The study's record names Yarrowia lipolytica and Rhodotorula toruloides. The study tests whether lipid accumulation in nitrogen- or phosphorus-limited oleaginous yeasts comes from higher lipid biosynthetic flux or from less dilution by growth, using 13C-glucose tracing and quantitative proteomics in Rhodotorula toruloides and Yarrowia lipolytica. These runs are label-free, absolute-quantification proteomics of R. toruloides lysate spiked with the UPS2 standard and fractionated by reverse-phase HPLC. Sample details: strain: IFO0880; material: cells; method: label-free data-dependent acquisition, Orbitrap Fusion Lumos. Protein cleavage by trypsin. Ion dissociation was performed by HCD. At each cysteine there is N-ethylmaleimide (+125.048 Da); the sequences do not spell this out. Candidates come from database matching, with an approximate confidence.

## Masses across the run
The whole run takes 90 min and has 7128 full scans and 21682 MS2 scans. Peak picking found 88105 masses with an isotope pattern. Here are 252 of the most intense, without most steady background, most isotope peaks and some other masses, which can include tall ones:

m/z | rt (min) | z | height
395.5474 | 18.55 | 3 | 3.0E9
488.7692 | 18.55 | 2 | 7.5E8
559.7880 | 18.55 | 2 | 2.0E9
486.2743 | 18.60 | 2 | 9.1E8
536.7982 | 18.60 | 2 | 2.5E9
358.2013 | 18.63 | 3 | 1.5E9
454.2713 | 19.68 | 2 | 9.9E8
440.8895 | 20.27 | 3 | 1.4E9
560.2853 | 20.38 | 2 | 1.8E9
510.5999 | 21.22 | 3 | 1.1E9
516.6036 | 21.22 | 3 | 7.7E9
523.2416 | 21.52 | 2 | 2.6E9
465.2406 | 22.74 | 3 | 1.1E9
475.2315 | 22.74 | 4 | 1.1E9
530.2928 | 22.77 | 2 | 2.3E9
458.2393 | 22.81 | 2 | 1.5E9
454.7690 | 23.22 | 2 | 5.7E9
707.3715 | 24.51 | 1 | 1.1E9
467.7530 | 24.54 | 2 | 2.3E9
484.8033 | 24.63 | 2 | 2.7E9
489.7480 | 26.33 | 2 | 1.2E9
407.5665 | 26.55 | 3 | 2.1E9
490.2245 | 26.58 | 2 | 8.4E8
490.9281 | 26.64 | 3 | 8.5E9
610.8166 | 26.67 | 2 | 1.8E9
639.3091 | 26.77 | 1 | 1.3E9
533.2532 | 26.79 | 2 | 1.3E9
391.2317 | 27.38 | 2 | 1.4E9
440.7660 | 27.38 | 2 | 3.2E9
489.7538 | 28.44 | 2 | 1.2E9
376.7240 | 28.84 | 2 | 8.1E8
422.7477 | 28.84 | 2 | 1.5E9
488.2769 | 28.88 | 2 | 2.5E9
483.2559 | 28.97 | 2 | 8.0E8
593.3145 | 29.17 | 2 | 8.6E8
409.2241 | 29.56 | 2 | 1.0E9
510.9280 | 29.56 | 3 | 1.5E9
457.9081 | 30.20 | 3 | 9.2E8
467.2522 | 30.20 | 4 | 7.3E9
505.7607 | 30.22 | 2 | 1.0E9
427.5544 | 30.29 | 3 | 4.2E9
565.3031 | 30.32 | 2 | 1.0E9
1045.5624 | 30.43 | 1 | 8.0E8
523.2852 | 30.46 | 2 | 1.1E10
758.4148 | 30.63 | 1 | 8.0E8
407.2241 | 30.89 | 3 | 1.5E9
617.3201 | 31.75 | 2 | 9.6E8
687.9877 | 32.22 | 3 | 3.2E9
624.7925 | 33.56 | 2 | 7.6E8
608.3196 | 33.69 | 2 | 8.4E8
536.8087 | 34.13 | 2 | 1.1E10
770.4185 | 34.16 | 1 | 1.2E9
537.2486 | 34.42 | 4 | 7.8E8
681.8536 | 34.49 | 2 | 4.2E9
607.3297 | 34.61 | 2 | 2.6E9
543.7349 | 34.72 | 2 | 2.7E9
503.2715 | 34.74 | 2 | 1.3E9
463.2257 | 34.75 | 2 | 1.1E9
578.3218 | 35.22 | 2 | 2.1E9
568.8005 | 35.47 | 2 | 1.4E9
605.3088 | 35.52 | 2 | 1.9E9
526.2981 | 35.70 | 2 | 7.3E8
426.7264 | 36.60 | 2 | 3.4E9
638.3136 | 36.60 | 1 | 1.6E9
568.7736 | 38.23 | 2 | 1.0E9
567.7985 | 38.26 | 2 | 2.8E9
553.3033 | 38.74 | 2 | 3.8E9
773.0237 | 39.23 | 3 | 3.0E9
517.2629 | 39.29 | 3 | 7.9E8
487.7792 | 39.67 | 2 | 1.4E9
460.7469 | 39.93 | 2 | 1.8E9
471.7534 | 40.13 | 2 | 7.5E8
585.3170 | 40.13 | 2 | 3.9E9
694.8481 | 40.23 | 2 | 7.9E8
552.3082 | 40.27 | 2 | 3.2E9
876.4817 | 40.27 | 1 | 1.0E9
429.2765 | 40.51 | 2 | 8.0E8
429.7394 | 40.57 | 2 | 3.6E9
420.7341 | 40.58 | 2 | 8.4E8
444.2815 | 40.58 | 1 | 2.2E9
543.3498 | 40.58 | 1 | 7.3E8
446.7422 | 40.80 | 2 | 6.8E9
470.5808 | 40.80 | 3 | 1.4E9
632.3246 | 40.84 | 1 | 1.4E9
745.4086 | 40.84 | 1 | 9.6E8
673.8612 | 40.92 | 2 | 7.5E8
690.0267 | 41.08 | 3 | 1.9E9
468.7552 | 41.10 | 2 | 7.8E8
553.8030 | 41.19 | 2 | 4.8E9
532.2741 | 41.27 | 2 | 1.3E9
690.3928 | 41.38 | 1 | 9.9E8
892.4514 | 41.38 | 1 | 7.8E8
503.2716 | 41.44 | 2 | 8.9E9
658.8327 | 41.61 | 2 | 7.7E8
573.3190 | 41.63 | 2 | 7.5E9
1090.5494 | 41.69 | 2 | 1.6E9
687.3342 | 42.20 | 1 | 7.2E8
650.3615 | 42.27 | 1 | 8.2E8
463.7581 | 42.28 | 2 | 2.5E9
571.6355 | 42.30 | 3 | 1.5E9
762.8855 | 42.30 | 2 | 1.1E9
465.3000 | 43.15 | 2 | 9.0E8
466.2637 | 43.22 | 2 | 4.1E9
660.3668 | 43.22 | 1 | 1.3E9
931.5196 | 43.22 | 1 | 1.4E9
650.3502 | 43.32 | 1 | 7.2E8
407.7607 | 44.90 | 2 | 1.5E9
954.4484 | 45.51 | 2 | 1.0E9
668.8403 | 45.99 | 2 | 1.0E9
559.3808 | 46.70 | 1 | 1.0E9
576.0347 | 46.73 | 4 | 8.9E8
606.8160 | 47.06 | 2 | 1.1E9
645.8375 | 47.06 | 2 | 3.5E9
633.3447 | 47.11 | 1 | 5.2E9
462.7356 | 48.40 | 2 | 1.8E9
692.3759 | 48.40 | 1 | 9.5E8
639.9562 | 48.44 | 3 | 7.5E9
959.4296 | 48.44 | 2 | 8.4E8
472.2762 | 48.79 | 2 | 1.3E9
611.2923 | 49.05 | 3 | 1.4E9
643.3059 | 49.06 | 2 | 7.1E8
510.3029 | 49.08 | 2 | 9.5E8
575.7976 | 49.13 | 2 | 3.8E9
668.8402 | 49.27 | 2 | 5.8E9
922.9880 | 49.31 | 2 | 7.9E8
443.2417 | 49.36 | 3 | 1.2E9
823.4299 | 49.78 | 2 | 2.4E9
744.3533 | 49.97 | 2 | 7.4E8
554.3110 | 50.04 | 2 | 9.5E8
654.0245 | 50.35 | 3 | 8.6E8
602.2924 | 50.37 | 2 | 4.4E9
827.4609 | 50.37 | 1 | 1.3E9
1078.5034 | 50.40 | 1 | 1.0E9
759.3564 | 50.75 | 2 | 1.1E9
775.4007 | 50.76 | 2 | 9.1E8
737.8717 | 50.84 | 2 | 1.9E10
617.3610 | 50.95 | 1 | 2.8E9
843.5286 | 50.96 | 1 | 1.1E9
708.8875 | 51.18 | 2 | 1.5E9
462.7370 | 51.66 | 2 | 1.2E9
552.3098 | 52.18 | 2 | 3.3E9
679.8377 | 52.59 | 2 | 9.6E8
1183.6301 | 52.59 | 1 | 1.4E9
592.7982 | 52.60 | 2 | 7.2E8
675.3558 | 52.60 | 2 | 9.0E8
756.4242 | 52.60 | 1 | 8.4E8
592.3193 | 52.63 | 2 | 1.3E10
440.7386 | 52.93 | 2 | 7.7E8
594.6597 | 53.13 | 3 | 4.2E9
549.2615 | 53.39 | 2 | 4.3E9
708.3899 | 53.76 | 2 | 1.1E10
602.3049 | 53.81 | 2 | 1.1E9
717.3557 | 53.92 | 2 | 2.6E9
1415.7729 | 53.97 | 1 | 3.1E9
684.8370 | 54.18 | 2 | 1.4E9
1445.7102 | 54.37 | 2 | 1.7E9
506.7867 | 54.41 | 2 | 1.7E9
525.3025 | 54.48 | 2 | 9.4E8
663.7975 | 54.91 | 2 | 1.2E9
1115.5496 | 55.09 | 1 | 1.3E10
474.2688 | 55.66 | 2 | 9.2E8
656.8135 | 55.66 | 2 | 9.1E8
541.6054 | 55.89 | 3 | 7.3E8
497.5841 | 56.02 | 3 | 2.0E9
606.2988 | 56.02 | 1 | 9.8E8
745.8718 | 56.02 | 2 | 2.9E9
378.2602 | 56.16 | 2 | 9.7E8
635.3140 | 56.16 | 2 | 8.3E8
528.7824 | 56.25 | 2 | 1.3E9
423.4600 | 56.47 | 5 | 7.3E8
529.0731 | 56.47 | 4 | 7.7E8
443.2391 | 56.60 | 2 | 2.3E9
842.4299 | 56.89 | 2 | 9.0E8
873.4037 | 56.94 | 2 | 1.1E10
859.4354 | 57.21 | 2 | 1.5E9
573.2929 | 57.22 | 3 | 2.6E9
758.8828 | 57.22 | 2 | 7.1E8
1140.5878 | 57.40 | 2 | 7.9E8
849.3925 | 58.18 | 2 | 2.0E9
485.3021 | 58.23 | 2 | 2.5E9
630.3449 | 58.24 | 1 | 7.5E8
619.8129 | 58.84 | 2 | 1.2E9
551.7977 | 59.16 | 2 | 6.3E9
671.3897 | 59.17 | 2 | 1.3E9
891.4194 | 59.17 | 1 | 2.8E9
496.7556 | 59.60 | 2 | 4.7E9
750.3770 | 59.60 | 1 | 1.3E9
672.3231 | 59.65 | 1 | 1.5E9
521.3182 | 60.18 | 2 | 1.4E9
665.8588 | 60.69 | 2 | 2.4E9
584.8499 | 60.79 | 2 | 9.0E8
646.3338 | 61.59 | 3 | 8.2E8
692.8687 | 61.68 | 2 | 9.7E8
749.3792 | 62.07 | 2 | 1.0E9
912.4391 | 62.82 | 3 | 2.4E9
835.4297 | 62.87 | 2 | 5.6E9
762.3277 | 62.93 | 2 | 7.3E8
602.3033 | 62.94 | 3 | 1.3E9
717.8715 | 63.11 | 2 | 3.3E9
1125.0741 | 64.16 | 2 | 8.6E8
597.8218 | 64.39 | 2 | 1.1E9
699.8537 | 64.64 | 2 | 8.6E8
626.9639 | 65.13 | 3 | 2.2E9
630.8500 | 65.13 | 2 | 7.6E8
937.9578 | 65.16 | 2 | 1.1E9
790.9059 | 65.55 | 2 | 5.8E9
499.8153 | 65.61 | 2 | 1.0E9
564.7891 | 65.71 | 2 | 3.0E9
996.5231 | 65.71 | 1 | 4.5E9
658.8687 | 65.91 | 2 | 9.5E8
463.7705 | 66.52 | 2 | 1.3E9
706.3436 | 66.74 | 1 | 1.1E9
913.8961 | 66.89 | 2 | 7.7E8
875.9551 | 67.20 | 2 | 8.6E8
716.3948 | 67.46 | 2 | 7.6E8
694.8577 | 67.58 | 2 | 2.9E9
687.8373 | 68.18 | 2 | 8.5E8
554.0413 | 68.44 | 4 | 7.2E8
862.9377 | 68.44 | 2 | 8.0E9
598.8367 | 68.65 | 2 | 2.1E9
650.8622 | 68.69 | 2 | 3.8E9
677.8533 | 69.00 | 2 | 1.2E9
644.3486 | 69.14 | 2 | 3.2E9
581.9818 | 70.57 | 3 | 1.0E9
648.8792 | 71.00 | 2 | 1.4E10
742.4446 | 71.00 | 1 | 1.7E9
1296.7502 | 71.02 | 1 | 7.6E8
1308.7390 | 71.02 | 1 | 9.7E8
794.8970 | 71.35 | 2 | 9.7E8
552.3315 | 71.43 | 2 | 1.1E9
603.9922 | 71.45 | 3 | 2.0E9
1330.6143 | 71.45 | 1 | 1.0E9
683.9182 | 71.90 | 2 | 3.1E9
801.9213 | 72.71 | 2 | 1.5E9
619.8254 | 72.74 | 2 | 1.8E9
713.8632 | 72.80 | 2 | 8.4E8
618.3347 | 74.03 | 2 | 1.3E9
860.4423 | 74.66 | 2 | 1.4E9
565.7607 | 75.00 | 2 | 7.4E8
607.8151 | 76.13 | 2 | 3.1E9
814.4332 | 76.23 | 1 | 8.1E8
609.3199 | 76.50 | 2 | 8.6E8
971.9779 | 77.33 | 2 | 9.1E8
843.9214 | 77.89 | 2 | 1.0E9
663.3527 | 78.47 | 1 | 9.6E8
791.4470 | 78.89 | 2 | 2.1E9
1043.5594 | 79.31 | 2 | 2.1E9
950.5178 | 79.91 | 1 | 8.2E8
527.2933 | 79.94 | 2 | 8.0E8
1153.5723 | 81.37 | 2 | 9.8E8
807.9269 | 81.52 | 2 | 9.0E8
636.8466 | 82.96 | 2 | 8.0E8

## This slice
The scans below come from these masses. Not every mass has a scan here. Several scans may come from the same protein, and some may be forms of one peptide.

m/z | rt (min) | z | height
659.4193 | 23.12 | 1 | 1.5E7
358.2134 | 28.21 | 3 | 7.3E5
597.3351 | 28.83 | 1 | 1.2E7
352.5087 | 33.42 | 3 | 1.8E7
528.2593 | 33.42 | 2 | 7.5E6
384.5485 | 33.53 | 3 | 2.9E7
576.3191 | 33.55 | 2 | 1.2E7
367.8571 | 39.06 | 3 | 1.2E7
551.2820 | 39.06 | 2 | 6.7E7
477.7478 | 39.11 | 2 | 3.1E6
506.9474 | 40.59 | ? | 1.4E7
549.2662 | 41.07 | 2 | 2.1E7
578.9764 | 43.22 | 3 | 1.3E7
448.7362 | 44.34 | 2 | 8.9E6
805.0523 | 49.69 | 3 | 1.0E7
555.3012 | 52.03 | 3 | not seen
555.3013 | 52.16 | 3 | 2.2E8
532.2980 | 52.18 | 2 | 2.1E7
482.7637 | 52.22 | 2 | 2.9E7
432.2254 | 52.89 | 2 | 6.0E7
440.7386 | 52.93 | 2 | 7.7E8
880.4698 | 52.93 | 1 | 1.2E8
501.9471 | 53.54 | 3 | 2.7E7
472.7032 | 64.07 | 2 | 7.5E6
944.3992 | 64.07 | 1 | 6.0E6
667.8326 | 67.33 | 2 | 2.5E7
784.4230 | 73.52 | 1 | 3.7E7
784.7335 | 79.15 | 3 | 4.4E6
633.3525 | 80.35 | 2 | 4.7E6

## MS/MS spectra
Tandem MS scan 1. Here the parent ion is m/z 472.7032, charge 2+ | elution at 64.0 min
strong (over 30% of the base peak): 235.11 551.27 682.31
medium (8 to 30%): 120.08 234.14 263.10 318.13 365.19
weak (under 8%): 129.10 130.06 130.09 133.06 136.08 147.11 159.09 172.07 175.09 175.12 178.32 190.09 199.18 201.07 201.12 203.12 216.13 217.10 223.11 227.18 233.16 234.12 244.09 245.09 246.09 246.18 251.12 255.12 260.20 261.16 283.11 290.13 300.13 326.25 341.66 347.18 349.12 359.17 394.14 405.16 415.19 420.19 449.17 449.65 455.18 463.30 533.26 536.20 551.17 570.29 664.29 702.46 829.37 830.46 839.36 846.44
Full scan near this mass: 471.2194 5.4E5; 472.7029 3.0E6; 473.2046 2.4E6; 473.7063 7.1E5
Peptide call: DFMWMSK
Probability: 99%
From: Terpene cyclase/mutase family member (FGENESH: predicted gene_1.780, A0A0K3C5H0)
Assigned peaks: 120.08 [immonium F], 129.10 [y1-H2O+], 130.09 [y1-NH3+], 147.11 [y1+], 159.09 [immonium W], 216.13 [y2-H2O+], 234.14 [y2+], 235.11 [a2+], 245.09 [b2-H2O+], 263.10 [b2+], 290.13 [internal-MW-CO], 318.13 [internal-MW], 341.66 [y5++], 347.18 [y3-H2O+], 365.19 [y3+], 394.14 [b3+], 405.16 [internal-WMS], 415.19 [y6++], 449.17 [internal-MWM], 536.20 [internal-MWMS], 551.27 [y4+], 664.29 [y5-H2O+], 682.31 [y5+], 829.37 [y6+]

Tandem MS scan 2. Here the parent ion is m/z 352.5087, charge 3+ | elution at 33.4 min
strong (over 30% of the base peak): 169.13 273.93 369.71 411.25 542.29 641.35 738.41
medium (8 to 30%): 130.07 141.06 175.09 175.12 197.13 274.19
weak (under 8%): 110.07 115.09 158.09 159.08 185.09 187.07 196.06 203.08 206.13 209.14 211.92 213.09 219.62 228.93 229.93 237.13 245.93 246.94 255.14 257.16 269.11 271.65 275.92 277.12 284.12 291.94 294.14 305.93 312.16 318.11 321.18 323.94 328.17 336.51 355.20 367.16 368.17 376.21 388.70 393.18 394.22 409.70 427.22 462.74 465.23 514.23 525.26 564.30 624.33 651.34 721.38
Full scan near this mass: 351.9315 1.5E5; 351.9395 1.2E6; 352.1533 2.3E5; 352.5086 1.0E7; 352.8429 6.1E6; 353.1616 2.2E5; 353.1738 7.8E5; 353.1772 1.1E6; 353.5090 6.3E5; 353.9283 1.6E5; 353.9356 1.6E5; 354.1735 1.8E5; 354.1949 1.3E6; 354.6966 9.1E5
Peptide call: MADPVMHVR
Probability: 99%
From: Importin-95 (AAT19DRAFT_10624, A0A2S9ZZB5)
Assigned peaks: 110.07 [immonium H], 158.09 [y1-NH3+], 159.08 [internal-AD-CO], 169.13 [internal-PV-CO], 175.09 [a2+], 175.12 [y1+], 185.09 [internal-DP-CO], 187.07 [internal-AD], 197.13 [internal-PV], 203.08 [b2+], 206.13 [y3++], 209.14 [internal-HV-CO], 213.09 [internal-DP], 237.13 [internal-HV], 257.16 [y2-NH3+], 269.11 [internal-MH], 271.65 [y4++], 274.19 [y2+], 284.12 [internal-ADP], 312.16 [internal-DPV], 318.11 [b3+], 321.18 [y5++], 328.17 [internal-PVM], 368.17 [internal-VMH], 369.71 [y6++], 394.22 [y3-NH3+], 411.25 [y3+], 427.22 [y7++], 462.74 [y8++], 465.23 [internal-PVMH], 514.23 [b5+], 525.26 [y4-NH3+], 542.29 [y4+], 564.30 [internal-PVMHV], 624.33 [y5-NH3+], 641.35 [y5+], 721.38 [y6-NH3+], 738.41 [y6+]

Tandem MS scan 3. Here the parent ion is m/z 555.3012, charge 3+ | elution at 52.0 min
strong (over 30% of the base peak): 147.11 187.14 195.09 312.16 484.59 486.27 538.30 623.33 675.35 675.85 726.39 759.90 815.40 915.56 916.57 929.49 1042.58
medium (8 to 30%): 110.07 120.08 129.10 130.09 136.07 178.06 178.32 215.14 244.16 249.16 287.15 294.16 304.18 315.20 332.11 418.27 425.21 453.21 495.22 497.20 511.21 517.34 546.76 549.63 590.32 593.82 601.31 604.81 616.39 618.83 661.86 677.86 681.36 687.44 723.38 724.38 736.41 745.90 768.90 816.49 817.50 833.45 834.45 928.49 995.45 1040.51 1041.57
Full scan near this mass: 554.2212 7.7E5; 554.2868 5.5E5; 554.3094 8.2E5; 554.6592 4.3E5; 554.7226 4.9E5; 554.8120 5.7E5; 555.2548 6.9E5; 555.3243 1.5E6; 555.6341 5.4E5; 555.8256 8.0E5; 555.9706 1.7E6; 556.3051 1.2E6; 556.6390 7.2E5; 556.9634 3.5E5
Peptide call: FRPAEVDLLHGNPAK
Probability: 99%
From: a variant or close relative of GDP-mannose 4,6 dehydratase (AAT19DRAFT_10989, A0A2S9ZYL1)
Assigned peaks: 110.07 [immonium H], 120.08 [immonium F], 129.10 [y1-H2O+], 130.09 [y1-NH3+], 147.11 [y1+], 287.15 [b2-NH3+], 304.18 [b2+], 312.16 [y6++], 315.20 [y3+], 486.27 [y5+], 549.63 [p-NH3+++], 601.31 [b5+], 623.33 [y6+], 675.35 [b12++], 736.41 [y7+], 815.40 [b7+], 928.49 [b8+], 929.49 [b8+ M+1], 1041.57 [b9+]

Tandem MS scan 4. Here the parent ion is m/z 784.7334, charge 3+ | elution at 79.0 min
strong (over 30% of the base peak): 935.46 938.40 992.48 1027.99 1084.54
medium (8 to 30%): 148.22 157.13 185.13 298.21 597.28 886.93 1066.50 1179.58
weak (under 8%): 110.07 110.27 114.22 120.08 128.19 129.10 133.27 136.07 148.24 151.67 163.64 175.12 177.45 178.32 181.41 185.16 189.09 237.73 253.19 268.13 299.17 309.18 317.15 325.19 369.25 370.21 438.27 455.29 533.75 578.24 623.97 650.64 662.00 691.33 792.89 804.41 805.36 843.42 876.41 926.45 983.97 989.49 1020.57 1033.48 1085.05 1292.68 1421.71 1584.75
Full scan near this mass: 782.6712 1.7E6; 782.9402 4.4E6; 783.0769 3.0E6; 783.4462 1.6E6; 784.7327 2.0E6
Peptide call: AILANPSTYEILKPEDFGMSR
Probability: 99%
From: homocitrate synthase (AAT19DRAFT_14856, A0A2T0A909)
Assigned peaks: 120.08 [immonium F], 136.07 [immonium Y], 157.13 [a2+], 175.12 [y1+], 185.13 [b2+], 189.09 [internal-ST], 298.21 [b3+], 299.17 [internal-LAN], 369.25 [b4+], 533.75 [y9++], 578.24 [internal-PSTYE], 597.28 [y5+], 691.33 [internal-PSTYEI], 792.89 [y13++], 843.42 [y14++], 886.93 [y15++], 926.45 [y16-H2O++], 935.46 [y16++], 938.40 [y8+], 983.97 [y17-NH3++], 992.48 [y17++], 1027.99 [y18++], 1066.50 [y9+], 1084.54 [y19++], 1179.58 [y10+], 1421.71 [y12+]

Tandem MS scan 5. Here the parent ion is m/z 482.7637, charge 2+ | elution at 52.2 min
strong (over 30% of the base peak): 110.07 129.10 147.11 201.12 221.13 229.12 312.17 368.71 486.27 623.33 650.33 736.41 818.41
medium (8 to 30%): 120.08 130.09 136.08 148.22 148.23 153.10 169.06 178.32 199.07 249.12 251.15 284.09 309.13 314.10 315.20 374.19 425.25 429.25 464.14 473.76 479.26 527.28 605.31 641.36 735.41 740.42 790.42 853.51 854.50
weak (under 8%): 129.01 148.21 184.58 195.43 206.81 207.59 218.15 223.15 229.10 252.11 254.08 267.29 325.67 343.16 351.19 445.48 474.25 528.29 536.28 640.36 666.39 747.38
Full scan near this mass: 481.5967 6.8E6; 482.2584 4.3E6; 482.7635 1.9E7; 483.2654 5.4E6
Against scan 3, this peptide measures about 699.37 Da lighter. The peaks in common include that scan's y1+, y3+, y5+, y6+, y6++ and y7+. Moved by the same mass, divided by the ion's charge: that scan's b8+ to 229.12 (b2+ here), b12++ to 325.67 (b6++ here).
Peptide call: DLLHGNPAK
Probability: 99%
From: a variant or close relative of GDP-mannose 4,6 dehydratase (AAT19DRAFT_10989, A0A2S9ZYL1)
Assigned peaks: 110.07 [immonium H], 129.10 [y1-H2O+], 130.09 [y1-NH3+], 147.11 [y1+], 201.12 [a2+], 218.15 [y2+], 223.15 [internal-LH-CO], 229.12 [b2+], 251.15 [internal-LH], 309.13 [internal-HGN], 312.17 [y6++], 315.20 [y3+], 325.67 [b6++], 368.71 [y7++], 374.19 [b7++], 425.25 [y8++], 429.25 [y4+], 473.76 [p-H2O++], 474.25 [p-NH3++], 479.26 [b4+], 486.27 [y5+], 536.28 [b5+], 623.33 [y6+], 650.33 [b6+], 736.41 [y7+], 747.38 [b7+], 790.42 [a8+], 818.41 [b8+]

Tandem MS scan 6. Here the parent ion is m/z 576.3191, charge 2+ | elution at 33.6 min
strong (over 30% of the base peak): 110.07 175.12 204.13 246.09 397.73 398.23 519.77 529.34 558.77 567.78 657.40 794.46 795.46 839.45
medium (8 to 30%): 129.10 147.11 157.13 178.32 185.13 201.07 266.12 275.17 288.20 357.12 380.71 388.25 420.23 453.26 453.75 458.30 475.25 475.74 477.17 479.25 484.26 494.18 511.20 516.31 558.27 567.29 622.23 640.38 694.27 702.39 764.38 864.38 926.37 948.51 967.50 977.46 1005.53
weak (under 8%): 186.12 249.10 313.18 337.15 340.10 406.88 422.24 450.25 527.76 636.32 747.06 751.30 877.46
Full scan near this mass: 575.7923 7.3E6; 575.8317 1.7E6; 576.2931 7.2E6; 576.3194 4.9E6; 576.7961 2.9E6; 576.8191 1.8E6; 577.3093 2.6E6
Peptide call: IAQHWQLAGK
Probability: 99%
From: beta-N-acetylhexosaminidase (RHTO0S_01e15302g, A0A061AN32)
Assigned peaks: 110.07 [immonium H], 129.10 [y1-H2O+], 147.11 [y1+], 157.13 [a2+], 185.13 [b2+], 186.12 [y2-H2O+], 204.13 [y2+], 275.17 [y3+], 313.18 [b3+], 388.25 [y4+], 420.23 [y7++], 450.25 [b4+], 475.74 [y8-NH3++], 484.26 [y8++], 516.31 [y5+], 519.77 [y9++], 636.32 [b5+], 702.39 [y6+], 764.38 [b6+], 839.45 [y7+], 877.46 [b7+], 948.51 [b8+], 967.50 [y8+], 1005.53 [b9+]

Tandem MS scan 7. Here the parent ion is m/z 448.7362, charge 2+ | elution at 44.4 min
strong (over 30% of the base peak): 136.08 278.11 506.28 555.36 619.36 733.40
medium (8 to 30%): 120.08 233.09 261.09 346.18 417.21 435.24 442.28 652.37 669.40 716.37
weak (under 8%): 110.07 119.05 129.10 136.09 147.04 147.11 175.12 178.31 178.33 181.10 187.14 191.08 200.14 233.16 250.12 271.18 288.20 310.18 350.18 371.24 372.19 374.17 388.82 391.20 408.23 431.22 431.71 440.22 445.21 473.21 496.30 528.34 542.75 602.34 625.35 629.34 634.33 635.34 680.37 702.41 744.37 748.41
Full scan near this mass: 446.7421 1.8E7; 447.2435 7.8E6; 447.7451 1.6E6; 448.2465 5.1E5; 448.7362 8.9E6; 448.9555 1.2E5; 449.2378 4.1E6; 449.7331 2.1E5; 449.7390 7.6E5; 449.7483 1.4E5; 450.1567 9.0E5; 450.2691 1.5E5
Peptide call: YNLAM(ox)LR
Probability: 95%
From: homocitrate synthase (AAT19DRAFT_14856, A0A2T0A909)
Assigned peaks: 136.08 [immonium Y], 175.12 [y1+], 250.12 [a2+], 261.09 [b2-NH3+], 271.18 [y2-NH3+], 278.11 [b2+], 288.20 [y2+], 310.18 [y5++], 371.24 [y3-CH4SO+], 374.17 [b3-NH3+], 391.20 [b3+], 435.24 [y3+], 440.22 [p-NH3++], 442.28 [y4-CH4SO+], 445.21 [b4-NH3+], 506.28 [y4+], 555.36 [y5-CH4SO+], 602.34 [y5-NH3+], 619.36 [y5+], 669.40 [y6-CH4SO+], 716.37 [y6-NH3+], 733.40 [y6+]

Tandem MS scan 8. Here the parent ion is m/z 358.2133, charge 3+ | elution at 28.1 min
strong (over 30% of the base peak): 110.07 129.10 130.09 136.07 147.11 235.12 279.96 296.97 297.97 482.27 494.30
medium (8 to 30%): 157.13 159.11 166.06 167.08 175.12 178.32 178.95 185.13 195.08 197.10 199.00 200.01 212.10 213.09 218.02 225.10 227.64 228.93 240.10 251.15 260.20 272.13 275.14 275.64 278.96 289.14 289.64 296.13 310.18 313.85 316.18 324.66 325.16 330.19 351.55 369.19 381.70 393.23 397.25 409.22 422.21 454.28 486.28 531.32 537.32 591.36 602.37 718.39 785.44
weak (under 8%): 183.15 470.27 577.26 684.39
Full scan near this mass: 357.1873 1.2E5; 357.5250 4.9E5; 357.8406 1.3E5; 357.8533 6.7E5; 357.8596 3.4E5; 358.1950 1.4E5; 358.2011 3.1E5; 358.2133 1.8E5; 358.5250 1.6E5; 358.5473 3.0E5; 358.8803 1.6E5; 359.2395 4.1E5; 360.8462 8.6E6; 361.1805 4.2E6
Peptide call: DRPLPPHLK
Probability: 99%
From: methionyl-tRNA formyltransferase (FGENESH: predicted gene_18.116, A0A0K3CPP9)
Assigned peaks: 110.07 [immonium H], 129.10 [y1-H2O+], 130.09 [y1-NH3+], 147.11 [y1+], 260.20 [y2+], 272.13 [b2+], 369.19 [b3+], 397.25 [y3+], 454.28 [a4+], 482.27 [b4+], 494.30 [y4+], 591.36 [y5+]

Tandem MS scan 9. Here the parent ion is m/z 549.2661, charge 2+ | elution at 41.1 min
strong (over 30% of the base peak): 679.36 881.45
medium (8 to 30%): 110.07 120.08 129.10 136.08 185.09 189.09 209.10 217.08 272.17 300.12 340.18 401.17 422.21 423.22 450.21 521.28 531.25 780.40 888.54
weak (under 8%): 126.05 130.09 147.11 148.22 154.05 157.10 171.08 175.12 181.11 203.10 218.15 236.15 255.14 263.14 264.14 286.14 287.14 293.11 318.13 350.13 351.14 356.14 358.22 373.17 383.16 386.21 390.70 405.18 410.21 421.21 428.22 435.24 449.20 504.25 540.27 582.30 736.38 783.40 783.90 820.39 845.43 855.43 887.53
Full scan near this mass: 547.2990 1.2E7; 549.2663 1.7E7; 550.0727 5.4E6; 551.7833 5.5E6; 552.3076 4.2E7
Peptide call: SETTPFYPR
Probability: 99%
From: GDP-mannose 4,6 dehydratase (AAT19DRAFT_10989, A0A2S9ZYL1)
Assigned peaks: 120.08 [immonium F], 136.08 [immonium Y], 175.12 [y1+], 185.09 [internal-TT-H2O], 189.09 [a2+], 203.10 [internal-TT], 217.08 [b2+], 255.14 [y2-NH3+], 272.17 [y2+], 300.12 [b3-H2O+], 318.13 [b3+], 340.18 [y5++], 390.70 [y6++], 401.17 [b4-H2O+], 435.24 [y3+], 582.30 [y4+], 679.36 [y5+], 780.40 [y6+], 881.45 [y7+]

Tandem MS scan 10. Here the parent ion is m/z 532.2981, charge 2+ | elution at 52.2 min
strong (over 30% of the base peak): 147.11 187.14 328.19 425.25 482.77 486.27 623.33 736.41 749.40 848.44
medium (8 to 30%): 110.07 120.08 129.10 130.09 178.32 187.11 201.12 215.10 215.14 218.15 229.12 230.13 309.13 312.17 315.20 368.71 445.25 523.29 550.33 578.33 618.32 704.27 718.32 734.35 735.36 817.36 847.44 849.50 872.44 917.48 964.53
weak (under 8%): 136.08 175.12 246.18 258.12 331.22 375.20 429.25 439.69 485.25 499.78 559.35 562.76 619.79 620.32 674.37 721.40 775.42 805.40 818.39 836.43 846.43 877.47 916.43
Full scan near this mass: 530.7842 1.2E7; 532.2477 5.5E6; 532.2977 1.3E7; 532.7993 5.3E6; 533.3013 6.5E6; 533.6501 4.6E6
Against scan 5, this peptide measures about 99.07 Da heavier. Shared peaks include scan 5's y3+, y4+, y5+, y6+, y6++, y7+, y7++ and y8++. Shifted by that mass, divided by the ion's charge: scan 5's b2+ to 328.19 (b3+ here), b4+ to 578.33 (b5+ here), b6+ to 749.40 (b7+ here), b6++ to 375.20 (b7++ here), b8+ to 917.48 (b9+ here).
Peptide call: VDLLHGNPAK
Probability: 99%
From: a variant or close relative of GDP-mannose 4,6 dehydratase (AAT19DRAFT_10989, A0A2S9ZYL1)
Assigned peaks: 110.07 [immonium H], 129.10 [y1-H2O+], 130.09 [y1-NH3+], 147.11 [y1+], 187.11 [a2+], 201.12 [y2-NH3+], 215.10 [b2+], 218.15 [y2+], 229.12 [internal-DL], 309.13 [internal-HGN], 312.17 [y6++], 315.20 [y3+], 328.19 [b3+], 368.71 [y7++], 375.20 [b7++], 425.25 [y8++], 429.25 [y4+], 482.77 [y9++], 486.27 [y5+], 523.29 [p-H2O++], 550.33 [a5+], 578.33 [b5+], 623.33 [y6+], 721.40 [a7+], 736.41 [y7+], 749.40 [b7+], 849.50 [y8+], 917.48 [b9+], 964.53 [y9+]

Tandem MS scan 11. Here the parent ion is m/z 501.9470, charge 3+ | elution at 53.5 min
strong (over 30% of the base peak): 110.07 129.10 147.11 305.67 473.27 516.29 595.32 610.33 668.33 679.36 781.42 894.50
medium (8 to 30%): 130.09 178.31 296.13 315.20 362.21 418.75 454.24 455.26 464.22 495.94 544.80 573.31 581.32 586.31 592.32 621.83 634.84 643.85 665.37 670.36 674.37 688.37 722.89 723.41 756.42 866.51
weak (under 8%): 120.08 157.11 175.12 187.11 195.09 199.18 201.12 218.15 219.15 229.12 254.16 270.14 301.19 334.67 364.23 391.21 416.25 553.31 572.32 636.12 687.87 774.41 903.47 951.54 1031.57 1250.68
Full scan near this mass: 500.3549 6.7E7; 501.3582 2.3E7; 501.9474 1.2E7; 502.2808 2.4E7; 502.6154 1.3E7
Peptide call: RPAEVDLLHGTPAK
Probability: 99%
From: GDP-mannose 4,6 dehydratase (AAT19DRAFT_10989, A0A2S9ZYL1)
Assigned peaks: 110.07 [immonium H], 129.10 [y1-H2O+], 130.09 [y1-NH3+], 147.11 [y1+], 195.09 [internal-HG], 201.12 [y2-NH3+], 218.15 [y2+], 229.12 [internal-EV], 254.16 [b2+], 270.14 [internal-TPA], 296.13 [internal-HGT], 305.67 [y6++], 315.20 [y3+], 334.67 [b6++], 362.21 [y7++], 364.23 [internal-LLH], 391.21 [b7++], 416.25 [y4+], 418.75 [y8++], 454.24 [b4+], 455.26 [y5-H2O+], 473.27 [y5+], 495.94 [p-H2O+++], 516.29 [b9++], 544.80 [b10++], 553.31 [b5+], 581.32 [y11-H2O++], 586.31 [b11-H2O++], 592.32 [y6-H2O+], 595.32 [b11++], 610.33 [y6+], 634.84 [b12-H2O++], 643.85 [b12++], 665.37 [y13-H2O++], 668.33 [b6+], 670.36 [b13-H2O++], 674.37 [y13++], 679.36 [b13++], 723.41 [y7+], 781.42 [b7+], 866.51 [a8+], 894.50 [b8+], 1031.57 [b9+], 1250.68 [y12+]

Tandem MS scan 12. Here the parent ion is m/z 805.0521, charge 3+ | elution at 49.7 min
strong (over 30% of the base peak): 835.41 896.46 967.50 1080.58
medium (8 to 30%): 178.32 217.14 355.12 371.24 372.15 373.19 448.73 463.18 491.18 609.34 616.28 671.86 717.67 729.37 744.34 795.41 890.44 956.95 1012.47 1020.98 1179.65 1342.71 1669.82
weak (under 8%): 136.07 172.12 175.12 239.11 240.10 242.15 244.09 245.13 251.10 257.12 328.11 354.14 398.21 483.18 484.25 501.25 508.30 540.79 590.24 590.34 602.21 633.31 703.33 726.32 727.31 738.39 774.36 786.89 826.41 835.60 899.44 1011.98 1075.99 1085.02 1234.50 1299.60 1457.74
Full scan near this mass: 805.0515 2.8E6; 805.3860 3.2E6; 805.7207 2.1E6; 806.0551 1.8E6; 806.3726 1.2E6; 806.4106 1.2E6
Peptide call: MLQQDQPDDYVLATGETHPVR
Probability: 99%
From: a variant or close relative of GDP-mannose 4,6 dehydratase (AAT19DRAFT_10989, A0A2S9ZYL1)
Assigned peaks: 136.07 [immonium Y], 175.12 [y1+], 217.14 [a2+], 239.11 [internal-TH], 242.15 [internal-LQ], 244.09 [internal-QD], 245.13 [b2+], 257.12 [internal-QQ], 328.11 [internal-PDD], 371.24 [y3+], 372.15 [internal-QQD], 373.19 [b3+], 398.21 [y7++], 448.73 [y8++], 484.25 [y9++], 491.18 [internal-PDDY], 501.25 [b4+], 508.30 [y4+], 540.79 [y10++], 590.24 [internal-PDDYV], 609.34 [y5+], 616.28 [b5+], 671.86 [y12++], 703.33 [internal-PDDYVL], 726.32 [b6-H2O+], 727.31 [b6-NH3+], 729.37 [y13++], 738.39 [y6+], 744.34 [b6+], 786.89 [y14++], 795.41 [y7+], 826.41 [y15-H2O++], 835.41 [y15++], 890.44 [y16-H2O++], 896.46 [y8+], 899.44 [y16++], 956.95 [y17++], 967.50 [y9+], 1011.98 [y18-H2O++], 1012.47 [y18-NH3++], 1020.98 [y18++], 1080.58 [y10+], 1085.02 [y19++], 1179.65 [y11+], 1234.50 [b10+], 1342.71 [y12+], 1457.74 [y13+], 1669.82 [y15+]

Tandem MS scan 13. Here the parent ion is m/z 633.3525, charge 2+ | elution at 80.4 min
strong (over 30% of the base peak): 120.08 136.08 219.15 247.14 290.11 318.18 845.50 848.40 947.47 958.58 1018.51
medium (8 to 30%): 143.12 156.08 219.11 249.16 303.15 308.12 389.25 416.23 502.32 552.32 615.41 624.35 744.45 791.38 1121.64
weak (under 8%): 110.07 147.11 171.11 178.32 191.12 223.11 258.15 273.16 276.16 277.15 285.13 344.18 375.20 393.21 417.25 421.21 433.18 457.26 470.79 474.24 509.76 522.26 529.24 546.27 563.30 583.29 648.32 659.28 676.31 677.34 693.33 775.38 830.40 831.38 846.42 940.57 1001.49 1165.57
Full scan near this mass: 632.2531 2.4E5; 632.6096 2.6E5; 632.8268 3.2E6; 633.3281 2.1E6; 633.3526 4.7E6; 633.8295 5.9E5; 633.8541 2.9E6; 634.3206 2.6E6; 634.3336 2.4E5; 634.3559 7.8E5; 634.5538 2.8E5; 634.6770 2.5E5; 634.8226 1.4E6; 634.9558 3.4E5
Peptide call: GSYLTELLLEK
Probability: 99%
From: GDP-mannose 4,6 dehydratase (AAT19DRAFT_10989, A0A2S9ZYL1)
Assigned peaks: 136.08 [immonium Y], 147.11 [y1+], 258.15 [y2-H2O+], 276.16 [y2+], 290.11 [b3-H2O+], 308.12 [b3+], 344.18 [internal-LTE], 393.21 [a4+], 421.21 [b4+], 457.26 [internal-LTEL], 470.79 [y8-H2O++], 502.32 [y4+], 522.26 [b5+], 552.32 [y9-H2O++], 615.41 [y5+], 624.35 [p-H2O++], 744.45 [y6+], 845.50 [y7+], 940.57 [y8-H2O+], 958.58 [y8+], 1121.64 [y9+]

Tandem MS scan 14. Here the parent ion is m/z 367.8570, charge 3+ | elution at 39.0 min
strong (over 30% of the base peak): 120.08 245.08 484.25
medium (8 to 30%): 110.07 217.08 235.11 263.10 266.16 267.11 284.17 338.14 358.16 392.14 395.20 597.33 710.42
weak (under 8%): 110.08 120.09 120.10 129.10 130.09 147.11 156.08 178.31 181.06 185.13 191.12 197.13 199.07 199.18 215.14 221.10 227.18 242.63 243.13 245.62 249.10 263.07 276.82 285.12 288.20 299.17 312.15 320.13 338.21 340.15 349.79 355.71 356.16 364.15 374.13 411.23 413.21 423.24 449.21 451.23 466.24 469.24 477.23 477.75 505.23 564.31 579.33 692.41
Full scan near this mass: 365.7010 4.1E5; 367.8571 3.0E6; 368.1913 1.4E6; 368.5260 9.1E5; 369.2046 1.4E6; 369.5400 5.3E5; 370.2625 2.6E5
Peptide call: FDELLAEHK
Probability: 99%
From: homocitrate synthase (AAT19DRAFT_14856, A0A2T0A909)
Assigned peaks: 110.07 [immonium H], 120.08 [immonium F], 129.10 [y1-H2O+], 130.09 [y1-NH3+], 147.11 [y1+], 185.13 [internal-LA], 199.18 [internal-LL-CO], 215.14 [internal-EL-CO], 217.08 [internal-DE-CO], 227.18 [internal-LL], 235.11 [a2+], 242.63 [y4++], 243.13 [internal-EL], 245.08 [internal-DE], 249.10 [internal-EH-H2O], 263.10 [b2+], 266.16 [y2-H2O+], 267.11 [internal-EH], 284.17 [y2+], 299.17 [y5++], 320.13 [internal-AEH-H2O], 338.14 [internal-AEH], 340.15 [internal-DEL-H2O], 355.71 [y6++], 358.16 [internal-DEL], 364.15 [a3+], 374.13 [b3-H2O+], 392.14 [b3+], 395.20 [y3-H2O+], 411.23 [y7-H2O++], 413.21 [y3+], 451.23 [internal-LAEH], 466.24 [y4-H2O+], 469.24 [y8-NH3++], 477.23 [a4+], 477.75 [y8++], 484.25 [y4+], 505.23 [b4+], 579.33 [y5-H2O+], 597.33 [y5+], 692.41 [y6-H2O+], 710.42 [y6+]

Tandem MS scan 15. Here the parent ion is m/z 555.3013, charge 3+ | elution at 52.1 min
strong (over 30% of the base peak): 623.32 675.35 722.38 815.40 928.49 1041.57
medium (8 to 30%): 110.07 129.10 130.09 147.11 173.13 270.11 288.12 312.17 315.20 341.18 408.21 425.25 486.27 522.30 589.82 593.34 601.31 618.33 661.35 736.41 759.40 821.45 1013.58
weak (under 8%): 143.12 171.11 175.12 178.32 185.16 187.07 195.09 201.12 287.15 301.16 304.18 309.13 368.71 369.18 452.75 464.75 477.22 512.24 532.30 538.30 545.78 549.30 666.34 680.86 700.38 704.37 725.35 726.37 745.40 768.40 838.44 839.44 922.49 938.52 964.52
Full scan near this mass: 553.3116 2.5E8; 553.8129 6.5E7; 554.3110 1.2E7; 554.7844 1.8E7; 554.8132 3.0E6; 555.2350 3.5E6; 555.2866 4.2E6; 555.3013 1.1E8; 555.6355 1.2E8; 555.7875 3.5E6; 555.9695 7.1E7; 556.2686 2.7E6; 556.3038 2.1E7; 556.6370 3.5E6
The same precursor as scan 3 and at about the same time. Shared peaks include scan 3's b9+, b12++, y1+, y3+, y5+, y6+, y6++ and y7+.
Peptide call: FRPAEVDLLHGNPAK
Probability: 99%
From: a variant or close relative of GDP-mannose 4,6 dehydratase (AAT19DRAFT_10989, A0A2S9ZYL1)
Assigned peaks: 110.07 [immonium H], 129.10 [y1-H2O+], 130.09 [y1-NH3+], 147.11 [y1+], 195.09 [internal-HG], 287.15 [b2-NH3+], 301.16 [b5++], 304.18 [b2+], 309.13 [internal-HGN], 312.17 [y6++], 315.20 [y3+], 368.71 [y7++], 408.21 [b7++], 425.25 [y8++], 464.75 [b8++], 486.27 [y5+], 512.24 [internal-PAEVD], 532.30 [y10++], 549.30 [p-H2O+++], 589.82 [b10++], 601.31 [b5+], 618.33 [b11++], 623.32 [y6+], 666.34 [b12-H2O++], 675.35 [b12++], 680.86 [y13++], 700.38 [b6+], 736.41 [y7+], 759.40 [b14++], 815.40 [b7+], 928.49 [b8+], 964.52 [y9+], 1013.58 [a9+], 1041.57 [b9+]

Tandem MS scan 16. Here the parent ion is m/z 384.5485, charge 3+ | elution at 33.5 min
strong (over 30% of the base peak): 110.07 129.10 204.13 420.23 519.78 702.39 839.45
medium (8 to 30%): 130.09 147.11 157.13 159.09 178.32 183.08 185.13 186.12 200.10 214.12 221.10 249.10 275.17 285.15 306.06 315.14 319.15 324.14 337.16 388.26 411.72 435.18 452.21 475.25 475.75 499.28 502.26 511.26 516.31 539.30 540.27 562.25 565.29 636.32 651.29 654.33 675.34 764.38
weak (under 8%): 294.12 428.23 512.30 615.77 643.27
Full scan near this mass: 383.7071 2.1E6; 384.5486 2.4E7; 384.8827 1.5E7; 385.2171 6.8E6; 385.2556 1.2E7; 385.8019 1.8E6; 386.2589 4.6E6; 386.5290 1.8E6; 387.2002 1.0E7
The same neutral mass as scan 6, at another charge and at about the same time. Shared peaks include scan 6's y2+, y3+, y4+, y5+, y6+, y7+, y7++ and y9++.
Peptide call: IAQHWQLAGK
Probability: 99%
From: beta-N-acetylhexosaminidase (RHTO0S_01e15302g, A0A061AN32)
Assigned peaks: 110.07 [immonium H], 129.10 [y1-H2O+], 130.09 [y1-NH3+], 147.11 [y1+], 157.13 [a2+], 159.09 [immonium W], 185.13 [b2+], 186.12 [y2-H2O+], 200.10 [internal-AQ], 204.13 [y2+], 275.17 [y3+], 315.14 [internal-WQ], 324.14 [internal-HW], 337.16 [internal-AQH], 388.26 [y4+], 420.23 [y7++], 428.23 [internal-WQL], 452.21 [internal-QHW], 475.75 [y8-NH3++], 499.28 [y5-NH3+], 511.26 [y9-NH3++], 516.31 [y5+], 519.78 [y9++], 636.32 [b5+], 702.39 [y6+], 764.38 [b6+], 839.45 [y7+]

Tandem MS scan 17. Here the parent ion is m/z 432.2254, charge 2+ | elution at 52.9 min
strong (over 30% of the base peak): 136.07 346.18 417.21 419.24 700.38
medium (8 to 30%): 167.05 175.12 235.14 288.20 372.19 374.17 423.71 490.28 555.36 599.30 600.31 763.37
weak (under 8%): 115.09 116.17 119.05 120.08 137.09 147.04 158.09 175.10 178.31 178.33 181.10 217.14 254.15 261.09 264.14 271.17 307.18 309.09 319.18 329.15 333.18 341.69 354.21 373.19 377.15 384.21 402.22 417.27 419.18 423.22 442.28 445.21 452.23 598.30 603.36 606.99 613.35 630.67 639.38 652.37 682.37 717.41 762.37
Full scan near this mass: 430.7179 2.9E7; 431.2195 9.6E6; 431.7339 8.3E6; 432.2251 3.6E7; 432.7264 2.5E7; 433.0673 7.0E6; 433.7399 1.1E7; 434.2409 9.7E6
Compared with scan 7, this peptide measures about 33.02 Da lighter. Shared peaks include that scan's y1+ and y2+. Shifted by that mass: scan 7's y6+ to 700.38.
Peptide call: YN(-nh3)LAMLR
Probability: 75%
From: homocitrate synthase (AAT19DRAFT_14856, A0A2T0A909), if the peptide is right
Assigned peaks: 136.07 [immonium Y], 158.09 [y1-NH3+], 175.12 [y1+], 261.09 [b2+], 271.17 [y2-NH3+], 288.20 [y2+], 346.18 [a3+], 374.17 [b3+], 402.22 [y3-NH3+], 417.21 [a4+], 419.24 [y3+], 423.22 [p-H2O++], 423.71 [p-NH3++], 445.21 [b4+], 490.28 [y4+], 603.36 [y5+], 700.38 [y6+]

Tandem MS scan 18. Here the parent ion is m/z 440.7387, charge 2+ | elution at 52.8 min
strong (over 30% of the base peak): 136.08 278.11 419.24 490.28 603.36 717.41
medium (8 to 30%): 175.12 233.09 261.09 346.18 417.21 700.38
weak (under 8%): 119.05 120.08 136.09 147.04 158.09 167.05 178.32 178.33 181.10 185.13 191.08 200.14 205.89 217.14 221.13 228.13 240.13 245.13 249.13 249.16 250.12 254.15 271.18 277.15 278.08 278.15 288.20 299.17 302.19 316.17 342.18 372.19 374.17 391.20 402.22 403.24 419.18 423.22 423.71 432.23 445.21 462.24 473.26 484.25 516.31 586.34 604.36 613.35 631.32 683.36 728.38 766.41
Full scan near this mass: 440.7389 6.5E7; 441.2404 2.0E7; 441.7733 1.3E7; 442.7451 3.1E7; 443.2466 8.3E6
Compared with scan 7, the neutral mass is about 16.00 Da lighter. Shared peaks include scan 7's b2+, b3+, y1+ and y2+. Shifted by that mass, divided by the ion's charge: scan 7's y3+ to 419.24, y4+ to 490.28, y5+ to 603.36, y5++ to 302.19, y6+ to 717.41.
Peptide call: YNLAMLR
Probability: 99%
From: homocitrate synthase (AAT19DRAFT_14856, A0A2T0A909)
Assigned peaks: 136.08 [immonium Y], 158.09 [y1-NH3+], 175.12 [y1+], 185.13 [internal-LA], 200.14 [internal-NL-CO], 217.14 [internal-ML-CO], 228.13 [internal-NL], 245.13 [internal-ML], 250.12 [a2+], 261.09 [b2-NH3+], 271.18 [y2-NH3+], 278.11 [b2+], 288.20 [y2+], 299.17 [internal-NLA], 302.19 [y5++], 316.17 [internal-LAM], 374.17 [b3-NH3+], 391.20 [b3+], 402.22 [y3-NH3+], 419.24 [y3+], 432.23 [p-NH3++], 445.21 [b4-NH3+], 462.24 [b4+], 473.26 [y4-NH3+], 490.28 [y4+], 586.34 [y5-NH3+], 603.36 [y5+], 700.38 [y6-NH3+], 717.41 [y6+]

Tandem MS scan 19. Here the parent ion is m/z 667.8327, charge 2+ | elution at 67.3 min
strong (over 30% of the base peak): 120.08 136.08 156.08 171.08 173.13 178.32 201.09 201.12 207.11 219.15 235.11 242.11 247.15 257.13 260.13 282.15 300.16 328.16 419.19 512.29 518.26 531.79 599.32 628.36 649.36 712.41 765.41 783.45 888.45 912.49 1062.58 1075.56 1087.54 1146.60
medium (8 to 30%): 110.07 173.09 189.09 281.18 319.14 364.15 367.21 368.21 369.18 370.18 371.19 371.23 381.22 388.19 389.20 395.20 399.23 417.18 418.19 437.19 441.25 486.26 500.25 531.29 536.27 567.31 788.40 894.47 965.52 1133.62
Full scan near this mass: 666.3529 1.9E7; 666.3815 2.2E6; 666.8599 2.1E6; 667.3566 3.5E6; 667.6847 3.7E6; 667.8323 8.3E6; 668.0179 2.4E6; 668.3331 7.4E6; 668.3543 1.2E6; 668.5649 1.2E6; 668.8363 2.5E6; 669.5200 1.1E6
Peptide call: TSAYEALSALATH
Probability: 99%
From: Importin-95 (AAT19DRAFT_10624, A0A2S9ZZB5)
Assigned peaks: 110.07 [immonium H], 136.08 [immonium Y], 156.08 [y1+], 171.08 [b2-H2O+], 173.09 [internal-AT], 173.13 [internal-LS-CO], 189.09 [b2+], 201.09 [internal-EA], 201.12 [internal-LS], 207.11 [internal-AY-CO], 235.11 [internal-AY], 242.11 [b3-H2O+], 257.13 [y2+], 260.13 [b3+], 300.16 [y6++], 328.16 [y3+], 364.15 [internal-AYE], 441.25 [y4+], 512.29 [y5+], 599.32 [y6+], 712.41 [y7+], 765.41 [y8-H2O+], 783.45 [y8+], 894.47 [y9-H2O+], 912.49 [y9+], 1075.56 [y10+], 1146.60 [y11+]

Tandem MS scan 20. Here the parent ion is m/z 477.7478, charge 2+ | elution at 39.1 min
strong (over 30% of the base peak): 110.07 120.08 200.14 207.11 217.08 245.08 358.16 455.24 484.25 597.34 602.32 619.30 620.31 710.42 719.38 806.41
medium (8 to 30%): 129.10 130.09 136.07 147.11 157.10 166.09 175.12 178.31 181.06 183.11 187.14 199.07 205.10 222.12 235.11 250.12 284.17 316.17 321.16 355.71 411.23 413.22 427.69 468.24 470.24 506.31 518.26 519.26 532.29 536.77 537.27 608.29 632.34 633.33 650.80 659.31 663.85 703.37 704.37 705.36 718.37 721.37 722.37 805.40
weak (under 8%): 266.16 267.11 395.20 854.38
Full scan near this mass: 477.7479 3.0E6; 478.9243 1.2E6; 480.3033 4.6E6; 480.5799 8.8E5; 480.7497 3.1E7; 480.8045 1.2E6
Against scan 14, the neutral mass is about 147.07 Da lighter. Recurring here: scan 14's y1+, y2+, y3+, y4+, y5+, y6+ and y6++. Moved by the same mass: scan 14's b3+ to 245.08 (b2+ here), b4+ to 358.16 (b3+ here).
Peptide call: DELLAEHK
Probability: 99%
From: homocitrate synthase (AAT19DRAFT_14856, A0A2T0A909)
Assigned peaks: 110.07 [immonium H], 129.10 [y1-H2O+], 130.09 [y1-NH3+], 147.11 [y1+], 217.08 [a2+], 245.08 [b2+], 266.16 [y2-H2O+], 284.17 [y2+], 355.71 [y6++], 358.16 [b3+], 395.20 [y3-H2O+], 411.23 [y7-H2O++], 413.22 [y3+], 484.25 [y4+], 597.34 [y5+], 710.42 [y6+]

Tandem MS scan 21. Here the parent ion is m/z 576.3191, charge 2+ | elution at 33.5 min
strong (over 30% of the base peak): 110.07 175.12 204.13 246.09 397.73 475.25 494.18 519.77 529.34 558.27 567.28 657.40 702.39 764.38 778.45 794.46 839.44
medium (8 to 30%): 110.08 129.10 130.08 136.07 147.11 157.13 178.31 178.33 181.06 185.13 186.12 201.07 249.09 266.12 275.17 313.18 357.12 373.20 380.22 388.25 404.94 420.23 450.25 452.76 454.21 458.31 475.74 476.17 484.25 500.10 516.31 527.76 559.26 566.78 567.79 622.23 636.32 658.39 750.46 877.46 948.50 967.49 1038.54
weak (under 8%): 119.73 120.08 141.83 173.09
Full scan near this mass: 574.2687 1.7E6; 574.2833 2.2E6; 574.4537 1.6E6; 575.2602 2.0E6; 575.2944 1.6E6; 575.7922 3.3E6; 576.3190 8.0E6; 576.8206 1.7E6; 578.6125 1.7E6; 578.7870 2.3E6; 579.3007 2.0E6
Same precursor as scan 6 and at about the same time. Shared peaks include that scan's y4+, y5+, y6+, y7+, y7++, y8+, y8++ and y9++.
Peptide call: IAQHWQLAGK
Probability: 99%
From: beta-N-acetylhexosaminidase (RHTO0S_01e15302g, A0A061AN32)
Assigned peaks: 110.07 [immonium H], 129.10 [y1-H2O+], 130.08 [y1-NH3+], 147.11 [y1+], 157.13 [a2+], 185.13 [b2+], 186.12 [y2-H2O+], 204.13 [y2+], 275.17 [y3+], 313.18 [b3+], 388.25 [y4+], 420.23 [y7++], 450.25 [b4+], 475.74 [y8-NH3++], 484.25 [y8++], 516.31 [y5+], 519.77 [y9++], 567.79 [p-NH3++], 636.32 [b5+], 702.39 [y6+], 764.38 [b6+], 839.44 [y7+], 877.46 [b7+], 948.50 [b8+], 967.49 [y8+], 1038.54 [y9+]

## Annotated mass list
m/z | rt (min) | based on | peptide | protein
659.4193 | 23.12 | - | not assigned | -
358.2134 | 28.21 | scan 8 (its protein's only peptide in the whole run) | DRPLPPHLK | methionyl-tRNA formyltransferase (A0A0K3CPP9) (rests on one peptide)
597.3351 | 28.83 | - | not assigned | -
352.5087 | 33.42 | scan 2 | MADPVMHVR | Importin-95 (A0A2S9ZZB5)
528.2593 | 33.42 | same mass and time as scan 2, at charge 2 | MADPVMHVR | Importin-95 (A0A2S9ZZB5)
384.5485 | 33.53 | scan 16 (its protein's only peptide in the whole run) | IAQHWQLAGK | beta-N-acetylhexosaminidase (A0A061AN32) (rests on one peptide)
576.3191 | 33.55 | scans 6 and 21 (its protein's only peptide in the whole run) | IAQHWQLAGK | beta-N-acetylhexosaminidase (A0A061AN32) (rests on one peptide)
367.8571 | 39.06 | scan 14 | FDELLAEHK | homocitrate synthase (A0A2T0A909)
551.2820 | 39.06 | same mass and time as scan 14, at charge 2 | FDELLAEHK | homocitrate synthase (A0A2T0A909)
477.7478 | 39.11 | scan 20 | DELLAEHK | homocitrate synthase (A0A2T0A909)
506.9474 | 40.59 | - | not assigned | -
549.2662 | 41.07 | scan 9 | SETTPFYPR | GDP-mannose 4,6 dehydratase (A0A2S9ZYL1)
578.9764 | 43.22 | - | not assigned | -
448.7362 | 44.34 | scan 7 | YNLAM(ox)LR | homocitrate synthase (A0A2T0A909)
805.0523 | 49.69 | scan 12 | MLQQDQPDDYVLATGETHPVR | a variant or close relative of GDP-mannose 4,6 dehydratase (A0A2S9ZYL1)
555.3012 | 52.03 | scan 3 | FRPAEVDLLHGNPAK | a variant or close relative of GDP-mannose 4,6 dehydratase (A0A2S9ZYL1)
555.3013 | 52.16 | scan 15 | FRPAEVDLLHGNPAK | a variant or close relative of GDP-mannose 4,6 dehydratase (A0A2S9ZYL1)
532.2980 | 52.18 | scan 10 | VDLLHGNPAK | a variant or close relative of GDP-mannose 4,6 dehydratase (A0A2S9ZYL1)
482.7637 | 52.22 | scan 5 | DLLHGNPAK | a variant or close relative of GDP-mannose 4,6 dehydratase (A0A2S9ZYL1)
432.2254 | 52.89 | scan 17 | YN(-nh3)LAMLR (uncertain) | homocitrate synthase (A0A2T0A909), if the peptide is right
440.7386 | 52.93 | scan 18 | YNLAMLR | homocitrate synthase (A0A2T0A909)
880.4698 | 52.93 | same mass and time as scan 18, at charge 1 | YNLAMLR | homocitrate synthase (A0A2T0A909)
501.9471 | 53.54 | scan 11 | RPAEVDLLHGTPAK | GDP-mannose 4,6 dehydratase (A0A2S9ZYL1)
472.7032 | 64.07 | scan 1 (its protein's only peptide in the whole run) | DFMWMSK | Terpene cyclase/mutase family member (A0A0K3C5H0) (rests on one peptide)
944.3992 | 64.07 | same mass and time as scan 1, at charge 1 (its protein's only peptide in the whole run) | DFMWMSK | Terpene cyclase/mutase family member (A0A0K3C5H0) (rests on one peptide)
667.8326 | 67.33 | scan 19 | TSAYEALSALATH | Importin-95 (A0A2S9ZZB5)
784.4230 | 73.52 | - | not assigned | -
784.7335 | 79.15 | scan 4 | AILANPSTYEILKPEDFGMSR | homocitrate synthase (A0A2T0A909)
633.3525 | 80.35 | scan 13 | GSYLTELLLEK | GDP-mannose 4,6 dehydratase (A0A2S9ZYL1)

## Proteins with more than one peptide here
- Scans 2 and 19: 2 peptides of Importin-95 (AAT19DRAFT_10624, A0A2S9ZZB5). These scans cover residues 417-425 and 517-529 of its 865 residues.
- Scans 3, 5, 9, 10, 11, 12, 13 and 15: 7 peptides of GDP-mannose 4,6 dehydratase (AAT19DRAFT_10989, A0A2S9ZYL1) or of its close relatives.
- Scans 4, 7, 14, 18 and 20: 4 peptides of homocitrate synthase (AAT19DRAFT_14856, A0A2T0A909). These scans cover residues 314-320, 356-376 and 451-459 of its 479 residues. Scan 17 may belong here too.